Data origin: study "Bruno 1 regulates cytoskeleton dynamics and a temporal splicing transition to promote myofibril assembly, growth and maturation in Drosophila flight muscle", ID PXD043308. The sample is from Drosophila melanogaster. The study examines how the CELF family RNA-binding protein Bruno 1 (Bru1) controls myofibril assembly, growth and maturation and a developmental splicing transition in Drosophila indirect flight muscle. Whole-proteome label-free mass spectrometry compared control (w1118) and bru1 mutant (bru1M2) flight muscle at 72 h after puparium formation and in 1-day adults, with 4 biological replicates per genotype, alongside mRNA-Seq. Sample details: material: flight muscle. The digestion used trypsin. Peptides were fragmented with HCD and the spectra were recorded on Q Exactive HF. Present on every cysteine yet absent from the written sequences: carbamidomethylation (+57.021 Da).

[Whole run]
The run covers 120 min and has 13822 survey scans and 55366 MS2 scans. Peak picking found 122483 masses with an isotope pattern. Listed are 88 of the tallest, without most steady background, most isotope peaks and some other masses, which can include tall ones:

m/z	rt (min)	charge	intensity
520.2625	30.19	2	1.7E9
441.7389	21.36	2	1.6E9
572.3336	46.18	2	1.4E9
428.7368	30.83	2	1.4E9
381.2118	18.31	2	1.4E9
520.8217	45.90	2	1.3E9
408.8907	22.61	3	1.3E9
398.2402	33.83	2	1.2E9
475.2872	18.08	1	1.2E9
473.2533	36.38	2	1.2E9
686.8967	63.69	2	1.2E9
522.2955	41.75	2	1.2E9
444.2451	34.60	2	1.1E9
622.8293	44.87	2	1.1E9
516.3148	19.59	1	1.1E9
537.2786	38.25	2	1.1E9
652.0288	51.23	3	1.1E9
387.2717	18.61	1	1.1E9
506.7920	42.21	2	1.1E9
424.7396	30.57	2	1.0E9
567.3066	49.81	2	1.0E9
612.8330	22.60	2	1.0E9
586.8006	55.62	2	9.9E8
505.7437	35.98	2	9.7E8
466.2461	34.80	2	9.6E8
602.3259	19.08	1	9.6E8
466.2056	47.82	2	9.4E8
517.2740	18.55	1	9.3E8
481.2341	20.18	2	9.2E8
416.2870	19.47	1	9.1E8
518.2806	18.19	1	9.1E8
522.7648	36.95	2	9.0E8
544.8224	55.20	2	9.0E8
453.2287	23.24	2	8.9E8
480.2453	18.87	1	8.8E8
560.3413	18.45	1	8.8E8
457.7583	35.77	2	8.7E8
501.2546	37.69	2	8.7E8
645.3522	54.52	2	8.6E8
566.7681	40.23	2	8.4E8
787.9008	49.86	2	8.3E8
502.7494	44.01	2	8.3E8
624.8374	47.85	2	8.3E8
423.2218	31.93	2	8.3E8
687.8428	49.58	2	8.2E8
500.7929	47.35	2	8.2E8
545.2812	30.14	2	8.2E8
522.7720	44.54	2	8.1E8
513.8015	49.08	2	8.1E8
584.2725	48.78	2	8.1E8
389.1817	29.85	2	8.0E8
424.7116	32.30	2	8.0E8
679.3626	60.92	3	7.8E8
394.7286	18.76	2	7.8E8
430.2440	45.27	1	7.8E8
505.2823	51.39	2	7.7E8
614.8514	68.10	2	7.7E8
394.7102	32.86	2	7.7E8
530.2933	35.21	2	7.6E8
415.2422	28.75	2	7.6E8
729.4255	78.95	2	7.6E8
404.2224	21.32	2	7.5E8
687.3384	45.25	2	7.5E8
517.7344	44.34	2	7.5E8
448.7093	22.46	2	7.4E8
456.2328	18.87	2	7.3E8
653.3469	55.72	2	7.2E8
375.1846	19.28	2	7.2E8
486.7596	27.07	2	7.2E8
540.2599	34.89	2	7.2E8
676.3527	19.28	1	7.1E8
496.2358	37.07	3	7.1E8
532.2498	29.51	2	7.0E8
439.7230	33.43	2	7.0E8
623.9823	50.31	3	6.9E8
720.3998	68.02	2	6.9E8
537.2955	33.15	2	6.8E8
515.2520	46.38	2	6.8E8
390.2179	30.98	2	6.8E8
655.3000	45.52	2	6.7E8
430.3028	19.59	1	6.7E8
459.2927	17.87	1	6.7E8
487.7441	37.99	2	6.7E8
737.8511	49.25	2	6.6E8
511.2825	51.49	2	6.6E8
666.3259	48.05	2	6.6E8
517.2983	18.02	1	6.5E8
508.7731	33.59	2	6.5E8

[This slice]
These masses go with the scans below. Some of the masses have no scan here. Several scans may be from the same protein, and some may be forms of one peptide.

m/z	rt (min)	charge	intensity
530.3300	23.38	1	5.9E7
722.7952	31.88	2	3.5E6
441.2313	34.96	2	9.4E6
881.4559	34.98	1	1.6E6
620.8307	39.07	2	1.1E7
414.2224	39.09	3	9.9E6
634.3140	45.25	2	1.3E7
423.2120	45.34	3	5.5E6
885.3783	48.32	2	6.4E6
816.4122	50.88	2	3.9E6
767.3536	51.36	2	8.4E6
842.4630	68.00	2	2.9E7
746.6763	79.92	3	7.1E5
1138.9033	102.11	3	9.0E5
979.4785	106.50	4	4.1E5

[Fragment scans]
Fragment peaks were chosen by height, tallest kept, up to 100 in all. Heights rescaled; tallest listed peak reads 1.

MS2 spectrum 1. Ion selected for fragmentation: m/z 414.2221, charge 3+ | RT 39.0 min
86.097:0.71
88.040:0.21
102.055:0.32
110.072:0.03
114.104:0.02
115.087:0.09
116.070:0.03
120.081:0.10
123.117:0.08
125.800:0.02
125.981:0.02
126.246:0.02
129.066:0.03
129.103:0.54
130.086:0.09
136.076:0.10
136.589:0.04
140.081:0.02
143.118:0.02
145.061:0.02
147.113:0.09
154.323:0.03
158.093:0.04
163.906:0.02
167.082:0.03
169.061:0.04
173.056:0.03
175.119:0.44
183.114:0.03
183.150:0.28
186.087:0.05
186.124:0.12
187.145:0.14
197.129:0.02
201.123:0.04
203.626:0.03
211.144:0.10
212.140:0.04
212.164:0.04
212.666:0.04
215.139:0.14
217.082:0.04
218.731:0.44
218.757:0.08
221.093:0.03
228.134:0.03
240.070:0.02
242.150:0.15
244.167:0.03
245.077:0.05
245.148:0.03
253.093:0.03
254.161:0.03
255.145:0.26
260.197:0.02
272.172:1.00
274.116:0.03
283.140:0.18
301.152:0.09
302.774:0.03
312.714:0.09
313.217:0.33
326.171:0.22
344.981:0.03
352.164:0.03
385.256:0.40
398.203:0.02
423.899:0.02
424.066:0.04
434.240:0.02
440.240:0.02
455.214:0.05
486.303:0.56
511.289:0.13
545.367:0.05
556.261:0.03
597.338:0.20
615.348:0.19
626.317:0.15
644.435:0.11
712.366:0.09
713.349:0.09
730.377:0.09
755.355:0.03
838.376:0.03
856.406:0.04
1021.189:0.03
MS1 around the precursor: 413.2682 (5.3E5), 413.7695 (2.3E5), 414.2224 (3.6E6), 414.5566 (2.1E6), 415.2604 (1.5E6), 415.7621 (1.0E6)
Peptide: DGKPIDETLPR
Certainty: high
From: Bent, isoform I (bt, L0MN91)
Peaks accounted for: 86.097 [imm L/I]; 88.040 [a1]; 102.055 [imm E]; 136.589 [y2++]; 145.061 [a2]; 158.093 [y1-NH3]; 173.056 [b2]; 175.119 [y1]; 183.150 [int(PI-CO)]; 186.124 [int(GK)]; 187.145 [int(TL-CO)]; 197.129 [int(TL-H2O)]; 211.144 [int(PI)]; 215.139 [int(TL)]; 217.082 [int(DE-CO)]; 245.077 [int(DE)]; 254.161 [y2-H2O]; 255.145 [y2-NH3]; 272.172 [y2]; 283.140 [b3-H2O]; 301.152 [b3]; 326.171 [int(PID)]; 385.256 [y3]; 398.203 [b4]; 455.214 [int(PIDE)]; 486.303 [y4]; 511.289 [b5]; 556.261 [int(PIDET)]; 597.338 [y5-H2O]; 615.348 [y5]; 626.317 [b6]; 712.366 [y6-H2O]; 713.349 [y6-NH3]; 730.377 [y6]; 755.355 [b7]; 856.406 [b8]

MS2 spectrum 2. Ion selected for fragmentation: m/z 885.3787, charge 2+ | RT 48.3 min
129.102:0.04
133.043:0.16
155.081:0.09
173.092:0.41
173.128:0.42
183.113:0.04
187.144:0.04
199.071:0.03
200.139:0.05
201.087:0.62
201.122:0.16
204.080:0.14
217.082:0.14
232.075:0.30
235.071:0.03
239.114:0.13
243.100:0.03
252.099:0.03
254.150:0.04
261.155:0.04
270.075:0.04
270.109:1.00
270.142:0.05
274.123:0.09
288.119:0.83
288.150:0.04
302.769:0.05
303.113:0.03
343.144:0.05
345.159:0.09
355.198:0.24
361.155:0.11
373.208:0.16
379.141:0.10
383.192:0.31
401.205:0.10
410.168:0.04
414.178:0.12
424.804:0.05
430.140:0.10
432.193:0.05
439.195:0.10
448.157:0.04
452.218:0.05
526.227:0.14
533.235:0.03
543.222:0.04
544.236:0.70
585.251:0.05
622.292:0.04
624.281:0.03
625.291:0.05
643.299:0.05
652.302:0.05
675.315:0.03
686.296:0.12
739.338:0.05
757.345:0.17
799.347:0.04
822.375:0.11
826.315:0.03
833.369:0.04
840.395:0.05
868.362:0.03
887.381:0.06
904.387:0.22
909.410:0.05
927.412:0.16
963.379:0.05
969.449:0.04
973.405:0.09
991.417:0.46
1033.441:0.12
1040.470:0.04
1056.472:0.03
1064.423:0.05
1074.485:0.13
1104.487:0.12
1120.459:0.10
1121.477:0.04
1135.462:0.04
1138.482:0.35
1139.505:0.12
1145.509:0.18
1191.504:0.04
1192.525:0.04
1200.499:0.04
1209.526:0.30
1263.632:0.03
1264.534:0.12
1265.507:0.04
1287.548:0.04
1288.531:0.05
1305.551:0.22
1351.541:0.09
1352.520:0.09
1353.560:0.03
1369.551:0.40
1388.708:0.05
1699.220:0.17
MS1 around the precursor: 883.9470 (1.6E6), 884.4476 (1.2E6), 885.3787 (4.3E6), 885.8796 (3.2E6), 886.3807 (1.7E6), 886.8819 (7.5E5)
Peptide: AESICAFSM[+15.9949]NVHTAES
Certainty: high
From: Bent, isoform I (bt, L0MN91)
Peaks accounted for: 133.043 [imm C(cam)]; 173.092 [a2]; 173.128 [int(SI-CO)]; 183.113 [int(SI-H2O)]; 201.087 [b2]; 201.122 [int(SI)]; 204.080 [int(CA-CO)]; 217.082 [y2-H2O]; 232.075 [int(CA)]; 239.114 [int(HT)]; 270.109 [b3-H2O]; 274.123 [int(IC)]; 288.119 [b3]; 343.144 [int(SIC-H2O)]; 345.159 [int(ICA)]; 361.155 [int(SIC)]; 373.208 [a4]; 379.141 [int(CAF)]; 383.192 [b4-H2O]; 401.205 [b4]; 432.193 [int(SICA)]; 439.195 [int(HTAE)]; 526.227 [y5-H2O]; 543.222 [b5-H2O]; 544.236 [y5]; 625.291 [y6-H2O]; 643.299 [y6]; 739.338 [y7-H2O]; 757.345 [y7]; 904.387 [y8]; 927.412 [y9-CH4SO]; 973.405 [y9-H2O]; 991.417 [y9]; 1074.485 [y10-CH4SO]; 1138.482 [y10]; 1191.504 [y11-H2O]; 1209.526 [y11]; 1305.551 [y12-CH4SO]; 1351.541 [y12-H2O]; 1352.520 [y12-NH3]; 1369.551 [y12]

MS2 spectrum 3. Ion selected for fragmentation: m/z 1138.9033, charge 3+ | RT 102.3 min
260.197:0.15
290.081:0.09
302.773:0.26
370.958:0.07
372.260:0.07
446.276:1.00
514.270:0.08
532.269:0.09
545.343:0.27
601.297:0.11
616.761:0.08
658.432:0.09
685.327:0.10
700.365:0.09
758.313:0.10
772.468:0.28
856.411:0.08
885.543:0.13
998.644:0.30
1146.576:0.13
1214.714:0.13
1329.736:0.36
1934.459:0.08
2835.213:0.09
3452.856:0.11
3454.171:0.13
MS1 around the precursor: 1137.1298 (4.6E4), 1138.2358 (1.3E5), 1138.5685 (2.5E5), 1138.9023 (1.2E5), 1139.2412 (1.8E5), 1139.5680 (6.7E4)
Peptide: FPTSVSVLEGEGTTFECEIDSELLNLVWLK with an M+2 precursor
Certainty: fairly high
From: Bent, isoform I (bt, L0MN91)
Peaks accounted for: 260.197 [y2]; 290.081 [int(EC)]; 446.276 [y3]; 514.270 [b5-H2O]; 532.269 [b5]; 545.343 [y4]; 601.297 [b6-H2O]; 658.432 [y5]; 700.365 [b7-H2O]; 772.468 [y6]; 885.543 [y7]; 998.644 [y8]; 1146.576 [b11]; 1214.714 [y10]; 1329.736 [y11]

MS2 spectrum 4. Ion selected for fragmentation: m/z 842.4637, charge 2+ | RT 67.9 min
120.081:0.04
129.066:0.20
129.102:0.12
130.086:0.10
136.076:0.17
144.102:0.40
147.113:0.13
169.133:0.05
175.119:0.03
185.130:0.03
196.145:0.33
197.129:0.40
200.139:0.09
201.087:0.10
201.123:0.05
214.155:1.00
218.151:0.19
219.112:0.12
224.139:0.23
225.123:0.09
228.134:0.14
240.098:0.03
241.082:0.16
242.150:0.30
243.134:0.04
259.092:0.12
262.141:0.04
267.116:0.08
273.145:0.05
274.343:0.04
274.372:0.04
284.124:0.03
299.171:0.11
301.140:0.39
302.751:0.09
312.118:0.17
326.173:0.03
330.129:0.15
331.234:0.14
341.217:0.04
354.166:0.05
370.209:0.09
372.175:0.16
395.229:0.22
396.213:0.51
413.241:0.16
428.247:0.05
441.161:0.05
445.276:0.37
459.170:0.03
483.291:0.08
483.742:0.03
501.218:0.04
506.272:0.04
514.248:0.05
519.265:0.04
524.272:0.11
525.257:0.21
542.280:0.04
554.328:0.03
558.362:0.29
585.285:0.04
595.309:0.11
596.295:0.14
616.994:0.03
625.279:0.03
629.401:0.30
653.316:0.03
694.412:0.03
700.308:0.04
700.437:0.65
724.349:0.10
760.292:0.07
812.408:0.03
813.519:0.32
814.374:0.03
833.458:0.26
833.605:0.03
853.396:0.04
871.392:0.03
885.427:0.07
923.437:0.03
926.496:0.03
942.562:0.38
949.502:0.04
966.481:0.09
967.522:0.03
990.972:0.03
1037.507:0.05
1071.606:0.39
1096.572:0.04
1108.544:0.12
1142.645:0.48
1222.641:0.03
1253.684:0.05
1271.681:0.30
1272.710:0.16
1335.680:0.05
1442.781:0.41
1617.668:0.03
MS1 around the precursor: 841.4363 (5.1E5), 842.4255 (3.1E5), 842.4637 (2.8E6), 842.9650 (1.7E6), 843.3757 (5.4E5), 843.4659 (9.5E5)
Peptide: no confident match

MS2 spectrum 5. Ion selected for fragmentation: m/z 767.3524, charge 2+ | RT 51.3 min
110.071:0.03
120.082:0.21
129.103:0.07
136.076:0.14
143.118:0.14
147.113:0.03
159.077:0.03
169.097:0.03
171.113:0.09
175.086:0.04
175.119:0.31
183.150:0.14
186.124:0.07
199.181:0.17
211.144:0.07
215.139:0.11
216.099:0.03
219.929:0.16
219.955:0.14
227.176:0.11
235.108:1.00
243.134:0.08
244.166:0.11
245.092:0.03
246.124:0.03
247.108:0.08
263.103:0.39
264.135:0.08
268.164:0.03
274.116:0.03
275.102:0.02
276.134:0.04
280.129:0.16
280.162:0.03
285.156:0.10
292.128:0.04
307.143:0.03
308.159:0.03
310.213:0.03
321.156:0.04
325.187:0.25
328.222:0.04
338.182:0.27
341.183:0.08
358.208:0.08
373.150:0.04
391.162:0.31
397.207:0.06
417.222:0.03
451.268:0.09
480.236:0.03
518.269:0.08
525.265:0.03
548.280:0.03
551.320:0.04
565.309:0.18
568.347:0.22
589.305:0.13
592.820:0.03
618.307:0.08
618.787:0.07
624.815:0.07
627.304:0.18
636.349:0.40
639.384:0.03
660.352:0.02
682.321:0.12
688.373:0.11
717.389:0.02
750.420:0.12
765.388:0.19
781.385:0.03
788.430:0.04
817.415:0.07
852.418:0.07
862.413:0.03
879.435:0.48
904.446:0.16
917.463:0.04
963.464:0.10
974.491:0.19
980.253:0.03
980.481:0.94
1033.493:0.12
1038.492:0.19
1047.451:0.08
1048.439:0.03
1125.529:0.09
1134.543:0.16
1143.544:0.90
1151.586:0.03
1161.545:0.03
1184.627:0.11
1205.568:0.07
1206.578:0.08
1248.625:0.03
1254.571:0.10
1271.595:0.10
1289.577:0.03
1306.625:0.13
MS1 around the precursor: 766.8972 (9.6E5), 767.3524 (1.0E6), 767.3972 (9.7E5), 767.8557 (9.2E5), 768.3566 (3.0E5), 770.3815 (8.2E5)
Peptide: DFQYTNEANIYR
Certainty: high
From: Bent, isoform I (bt, L0MN91)
Peaks accounted for: 120.082 [imm F]; 136.076 [imm Y]; 175.119 [y1]; 216.099 [int(TN)]; 235.108 [a2]; 245.092 [b2-H2O]; 263.103 [b2]; 264.135 [int(QY-CO)]; 276.134 [int(FQ)]; 292.128 [int(QY)]; 321.156 [y2-NH3]; 338.182 [y2]; 373.150 [b3-H2O]; 391.162 [b3]; 451.268 [y3]; 548.280 [y4-NH3]; 565.309 [y4]; 627.304 [y10-H2O++]; 636.349 [y5]; 765.388 [y6]; 862.413 [y7-NH3]; 879.435 [y7]; 963.464 [y8-NH3]; 980.481 [y8]; 1125.529 [y9-H2O]; 1143.544 [y9]; 1254.571 [y10-NH3]; 1271.595 [y10]

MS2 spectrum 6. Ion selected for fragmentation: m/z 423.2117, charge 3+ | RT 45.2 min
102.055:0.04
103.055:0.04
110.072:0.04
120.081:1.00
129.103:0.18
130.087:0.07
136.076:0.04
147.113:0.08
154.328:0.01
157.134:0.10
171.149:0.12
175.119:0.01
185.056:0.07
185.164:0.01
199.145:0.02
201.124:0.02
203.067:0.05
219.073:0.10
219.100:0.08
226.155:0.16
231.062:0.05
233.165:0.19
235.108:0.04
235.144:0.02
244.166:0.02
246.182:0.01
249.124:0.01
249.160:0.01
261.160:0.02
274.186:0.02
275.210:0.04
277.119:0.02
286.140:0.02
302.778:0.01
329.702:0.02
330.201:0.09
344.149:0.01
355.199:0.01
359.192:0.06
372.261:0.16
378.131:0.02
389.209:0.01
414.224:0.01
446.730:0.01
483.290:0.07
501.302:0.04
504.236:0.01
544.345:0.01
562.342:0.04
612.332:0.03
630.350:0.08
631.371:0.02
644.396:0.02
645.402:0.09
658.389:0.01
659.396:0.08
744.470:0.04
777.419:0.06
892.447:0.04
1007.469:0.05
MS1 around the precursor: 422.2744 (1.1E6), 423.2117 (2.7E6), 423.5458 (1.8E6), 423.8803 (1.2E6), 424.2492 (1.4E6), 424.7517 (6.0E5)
Peptide: FLDDFEEPKK
Certainty: high
From: Cytochrome c oxidase assembly factor 3, mitochondrial (Ccdc56, P0DKM0)
Peaks accounted for: 102.055 [imm E]; 120.081 [imm F]; 129.103 [y1-H2O]; 130.087 [y1-NH3]; 147.113 [y1]; 203.067 [int(DD-CO)]; 226.155 [int(PK)]; 231.062 [int(DD)]; 233.165 [a2]; 249.124 [int(FE-CO)]; 261.160 [b2]; 275.210 [y2]; 277.119 [int(FE)]; 355.199 [int(EPK)]; 372.261 [y3]; 378.131 [int(DDF)]; 389.209 [y6++]; 446.730 [y7++]; 483.290 [y4-H2O]; 501.302 [y4]; 504.236 [y8++]; 612.332 [y5-H2O]; 630.350 [y5]; 777.419 [y6]; 892.447 [y7]; 1007.469 [y8]

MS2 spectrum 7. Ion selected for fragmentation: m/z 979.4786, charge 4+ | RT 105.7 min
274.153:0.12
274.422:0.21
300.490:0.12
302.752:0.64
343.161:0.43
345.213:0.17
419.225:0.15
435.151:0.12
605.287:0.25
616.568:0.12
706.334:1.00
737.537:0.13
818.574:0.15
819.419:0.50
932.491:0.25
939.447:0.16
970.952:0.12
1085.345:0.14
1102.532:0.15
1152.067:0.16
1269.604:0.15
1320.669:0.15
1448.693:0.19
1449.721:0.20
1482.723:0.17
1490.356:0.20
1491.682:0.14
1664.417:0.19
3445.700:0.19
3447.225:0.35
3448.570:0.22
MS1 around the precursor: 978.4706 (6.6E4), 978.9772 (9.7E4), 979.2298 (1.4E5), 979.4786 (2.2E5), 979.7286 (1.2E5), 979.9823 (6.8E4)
Peptide: no peptide assigned

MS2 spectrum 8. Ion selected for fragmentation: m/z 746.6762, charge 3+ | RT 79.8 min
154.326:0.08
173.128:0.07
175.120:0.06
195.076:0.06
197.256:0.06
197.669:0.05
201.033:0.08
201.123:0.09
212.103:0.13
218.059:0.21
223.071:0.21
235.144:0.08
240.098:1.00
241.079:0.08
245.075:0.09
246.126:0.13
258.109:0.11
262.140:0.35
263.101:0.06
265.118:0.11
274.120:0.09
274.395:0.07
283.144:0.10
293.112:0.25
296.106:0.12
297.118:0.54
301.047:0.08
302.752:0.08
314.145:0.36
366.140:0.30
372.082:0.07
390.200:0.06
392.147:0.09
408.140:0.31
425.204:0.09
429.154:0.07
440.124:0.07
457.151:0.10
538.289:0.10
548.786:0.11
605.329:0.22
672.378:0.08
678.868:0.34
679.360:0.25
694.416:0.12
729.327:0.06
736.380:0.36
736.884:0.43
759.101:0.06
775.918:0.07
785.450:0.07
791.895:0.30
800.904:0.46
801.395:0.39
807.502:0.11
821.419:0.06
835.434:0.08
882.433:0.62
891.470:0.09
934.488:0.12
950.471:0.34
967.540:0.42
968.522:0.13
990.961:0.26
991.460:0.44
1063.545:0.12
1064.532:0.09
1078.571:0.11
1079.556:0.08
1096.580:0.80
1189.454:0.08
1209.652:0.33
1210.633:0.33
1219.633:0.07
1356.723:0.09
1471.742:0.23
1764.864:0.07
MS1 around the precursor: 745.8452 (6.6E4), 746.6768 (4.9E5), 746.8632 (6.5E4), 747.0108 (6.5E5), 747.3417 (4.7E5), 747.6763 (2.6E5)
Peptide: no peptide assigned

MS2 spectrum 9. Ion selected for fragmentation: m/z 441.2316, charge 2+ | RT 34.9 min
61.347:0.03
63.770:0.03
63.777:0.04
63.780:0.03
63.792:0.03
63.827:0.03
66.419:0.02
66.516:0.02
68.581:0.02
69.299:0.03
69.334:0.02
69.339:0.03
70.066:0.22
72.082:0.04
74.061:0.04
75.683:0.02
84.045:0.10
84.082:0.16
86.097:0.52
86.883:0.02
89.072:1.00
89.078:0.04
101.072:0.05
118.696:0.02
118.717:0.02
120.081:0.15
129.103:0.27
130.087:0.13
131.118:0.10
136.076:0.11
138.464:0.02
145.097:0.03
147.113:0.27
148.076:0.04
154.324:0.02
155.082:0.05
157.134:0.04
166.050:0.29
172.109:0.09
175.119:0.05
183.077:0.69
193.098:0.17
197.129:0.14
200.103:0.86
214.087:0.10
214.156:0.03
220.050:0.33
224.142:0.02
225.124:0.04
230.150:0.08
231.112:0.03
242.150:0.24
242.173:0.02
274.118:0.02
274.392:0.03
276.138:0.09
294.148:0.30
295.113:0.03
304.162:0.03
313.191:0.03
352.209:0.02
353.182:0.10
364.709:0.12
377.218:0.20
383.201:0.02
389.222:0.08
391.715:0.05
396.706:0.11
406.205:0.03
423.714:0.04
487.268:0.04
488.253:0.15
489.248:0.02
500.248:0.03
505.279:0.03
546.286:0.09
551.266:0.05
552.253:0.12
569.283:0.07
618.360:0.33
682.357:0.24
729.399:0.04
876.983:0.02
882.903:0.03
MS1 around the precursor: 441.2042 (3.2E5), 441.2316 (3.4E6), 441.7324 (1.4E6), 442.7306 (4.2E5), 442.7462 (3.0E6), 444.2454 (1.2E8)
Peptide: AQLQFM[+15.9949]K
Certainty: fairly high
From: Cytochrome c oxidase assembly factor 3, mitochondrial (Ccdc56, P0DKM0)
Peaks accounted for: 84.045 [imm Q-NH3]; 84.082 [imm K-NH3]; 86.097 [imm L/I]; 101.072 [imm Q]; 120.081 [imm F]; 129.103 [y1-H2O]; 130.087 [y1-NH3]; 147.113 [y1]; 172.109 [a2]; 183.077 [b2-NH3]; 200.103 [b2]; 230.150 [y2-CH4SO]; 276.138 [y2-H2O]; 294.148 [y2]; 313.191 [b3]; 377.218 [y3-CH4SO]; 389.222 [int(LQF)]; 505.279 [y4-CH4SO]; 551.266 [y4-H2O]; 552.253 [y4-NH3]; 569.283 [y4]; 618.360 [y5-CH4SO]; 682.357 [y5]

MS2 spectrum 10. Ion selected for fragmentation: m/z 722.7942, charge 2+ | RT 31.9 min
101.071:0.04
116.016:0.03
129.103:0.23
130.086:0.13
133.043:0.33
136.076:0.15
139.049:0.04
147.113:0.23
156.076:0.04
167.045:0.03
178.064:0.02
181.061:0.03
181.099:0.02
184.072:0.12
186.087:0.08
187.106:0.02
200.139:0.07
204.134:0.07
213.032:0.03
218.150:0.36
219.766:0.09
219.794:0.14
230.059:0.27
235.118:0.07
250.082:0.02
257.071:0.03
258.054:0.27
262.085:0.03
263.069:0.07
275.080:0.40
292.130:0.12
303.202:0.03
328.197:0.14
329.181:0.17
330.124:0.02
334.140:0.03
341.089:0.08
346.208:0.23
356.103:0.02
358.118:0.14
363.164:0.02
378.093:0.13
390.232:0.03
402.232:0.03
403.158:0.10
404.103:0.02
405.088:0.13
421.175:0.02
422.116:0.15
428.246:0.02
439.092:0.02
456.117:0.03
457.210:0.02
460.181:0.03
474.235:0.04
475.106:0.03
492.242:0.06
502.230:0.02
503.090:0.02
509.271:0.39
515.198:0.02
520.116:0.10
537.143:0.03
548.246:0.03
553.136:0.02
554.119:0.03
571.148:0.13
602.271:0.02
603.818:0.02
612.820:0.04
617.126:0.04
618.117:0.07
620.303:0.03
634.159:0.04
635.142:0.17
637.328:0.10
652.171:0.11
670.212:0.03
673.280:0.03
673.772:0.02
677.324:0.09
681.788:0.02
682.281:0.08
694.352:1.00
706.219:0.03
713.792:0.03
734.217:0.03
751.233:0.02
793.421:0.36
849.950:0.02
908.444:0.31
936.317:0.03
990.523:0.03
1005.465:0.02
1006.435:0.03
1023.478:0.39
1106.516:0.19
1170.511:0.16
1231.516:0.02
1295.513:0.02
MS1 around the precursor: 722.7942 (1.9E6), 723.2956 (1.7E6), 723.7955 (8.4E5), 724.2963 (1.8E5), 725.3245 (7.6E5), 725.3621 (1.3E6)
Peptide: CNM[+15.9949]DDVGQYQAK
Certainty: high
From: Bent, isoform I (bt, L0MN91)
Peaks accounted for: 101.071 [imm Q]; 129.103 [y1-H2O]; 130.086 [y1-NH3]; 133.043 [a1]; 136.076 [imm Y]; 147.113 [y1]; 186.087 [int(GQ)]; 200.139 [y2-H2O]; 218.150 [y2]; 257.071 [b2-H2O]; 258.054 [b2-NH3]; 262.085 [int(NM[+15.9949])]; 263.069 [int(M[+15.9949]D)]; 275.080 [b2]; 292.130 [int(QY)]; 328.197 [y3-H2O]; 329.181 [y3-NH3]; 346.208 [y3]; 358.118 [b3-CH4SO]; 363.164 [int(YQA)]; 378.093 [int(M[+15.9949]DD)]; 404.103 [b3-H2O]; 405.088 [b3-NH3]; 422.116 [b3]; 492.242 [y4-NH3]; 509.271 [y4]; 520.116 [b4-NH3]; 537.143 [b4]; 620.303 [y5-NH3]; 634.159 [b5-H2O]; 635.142 [b5-NH3]; 637.328 [y5]; 652.171 [b5]; 677.324 [y6-NH3]; 694.352 [y6]; 713.792 [p-H2O++]; 734.217 [b6-NH3]; 751.233 [b6]; 793.421 [y7]; 908.444 [y8]; 936.317 [b8]; 1005.465 [y9-H2O]; 1006.435 [y9-NH3]; 1023.478 [y9]; 1106.516 [y10-CH4SO]; 1170.511 [y10]

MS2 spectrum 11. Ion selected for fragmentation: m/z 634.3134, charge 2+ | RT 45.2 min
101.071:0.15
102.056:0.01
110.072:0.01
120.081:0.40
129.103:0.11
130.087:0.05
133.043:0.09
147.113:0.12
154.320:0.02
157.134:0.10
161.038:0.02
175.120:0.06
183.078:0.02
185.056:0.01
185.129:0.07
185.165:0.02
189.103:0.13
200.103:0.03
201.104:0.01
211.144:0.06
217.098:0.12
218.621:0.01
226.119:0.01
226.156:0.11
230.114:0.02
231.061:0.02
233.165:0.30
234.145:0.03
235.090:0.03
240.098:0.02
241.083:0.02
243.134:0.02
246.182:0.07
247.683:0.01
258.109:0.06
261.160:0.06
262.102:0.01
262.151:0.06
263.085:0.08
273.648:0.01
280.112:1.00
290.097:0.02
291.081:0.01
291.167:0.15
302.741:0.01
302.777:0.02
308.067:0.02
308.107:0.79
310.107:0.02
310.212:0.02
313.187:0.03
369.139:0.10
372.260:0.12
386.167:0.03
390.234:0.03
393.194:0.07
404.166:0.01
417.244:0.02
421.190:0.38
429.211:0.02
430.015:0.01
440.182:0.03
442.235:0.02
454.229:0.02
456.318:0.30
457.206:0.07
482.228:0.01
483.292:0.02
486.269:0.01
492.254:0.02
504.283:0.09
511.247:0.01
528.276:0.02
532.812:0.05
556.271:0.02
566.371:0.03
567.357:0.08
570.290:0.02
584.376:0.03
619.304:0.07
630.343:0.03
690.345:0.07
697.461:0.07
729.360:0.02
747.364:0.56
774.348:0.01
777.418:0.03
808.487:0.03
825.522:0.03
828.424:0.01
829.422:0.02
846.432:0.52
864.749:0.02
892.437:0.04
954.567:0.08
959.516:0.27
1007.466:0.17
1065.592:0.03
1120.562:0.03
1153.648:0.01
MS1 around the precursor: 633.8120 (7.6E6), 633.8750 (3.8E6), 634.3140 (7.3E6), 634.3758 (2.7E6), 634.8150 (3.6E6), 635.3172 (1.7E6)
The same neutral mass as scan 6, at another charge and at about the same time. The peaks in common include scan 6's b2, y1, y3, y5, y6, y7 and y8.
Peptide: FLDDFEEPKK
Certainty: fairly high
From: Cytochrome c oxidase assembly factor 3, mitochondrial (Ccdc56, P0DKM0)
Peaks accounted for: 102.056 [imm E]; 120.081 [imm F]; 129.103 [y1-H2O]; 130.087 [y1-NH3]; 147.113 [y1]; 233.165 [a2]; 261.160 [b2]; 372.260 [y3]; 483.292 [y4-H2O]; 630.343 [y5]; 777.418 [y6]; 892.437 [y7]; 1007.466 [y8]; 1120.562 [y9]
Looks chimeric with: CFIVGADNVGSK/2 at m/z 633.81, with 234.145 [y2]; 291.167 [y3]; 308.107 [b2]; 390.234 [y4]; 421.190 [b3]; 619.304 [y6]; 690.345 [y7]; 747.364 [y8]; 846.432 [y9]; 959.516 [y10]

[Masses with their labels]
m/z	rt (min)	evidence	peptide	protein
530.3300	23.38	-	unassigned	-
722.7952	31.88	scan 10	CNM[+15.9949]DDVGQYQAK	Bent, isoform I (L0MN91)
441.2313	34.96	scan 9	AQLQFM[+15.9949]K	Ccdc56
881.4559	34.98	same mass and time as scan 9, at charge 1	AQLQFM[+15.9949]K	Ccdc56
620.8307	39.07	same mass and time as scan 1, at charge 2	DGKPIDETLPR	Bent, isoform I (L0MN91)
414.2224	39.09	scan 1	DGKPIDETLPR	Bent, isoform I (L0MN91)
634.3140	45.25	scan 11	FLDDFEEPKK	Ccdc56
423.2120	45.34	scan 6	FLDDFEEPKK	Ccdc56
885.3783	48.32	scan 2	AESICAFSM[+15.9949]NVHTAES	Bent, isoform I (L0MN91)
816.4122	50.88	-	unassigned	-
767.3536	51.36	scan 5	DFQYTNEANIYR	Bent, isoform I (L0MN91)
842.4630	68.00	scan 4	unassigned	-
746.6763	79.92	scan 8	unassigned	-
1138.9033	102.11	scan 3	FPTSVSVLEGEGTTFECEIDSELLNLVWLK with an M+2 precursor	Bent, isoform I (L0MN91)
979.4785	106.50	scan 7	unassigned	-

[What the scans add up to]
- Scans 1, 2, 3, 5 and 10: 5 peptides of Bent, isoform I (bt, L0MN91). These scans cover residues 8718-8729, 8777-8817, 8834-8845 and 8851-8866 of its 8866 residues.
- Scans 6, 9 and 11: 2 peptides of Cytochrome c oxidase assembly factor 3, mitochondrial (Ccdc56, P0DKM0). These scans cover residues 22-28 and 75-84 of its 87 residues.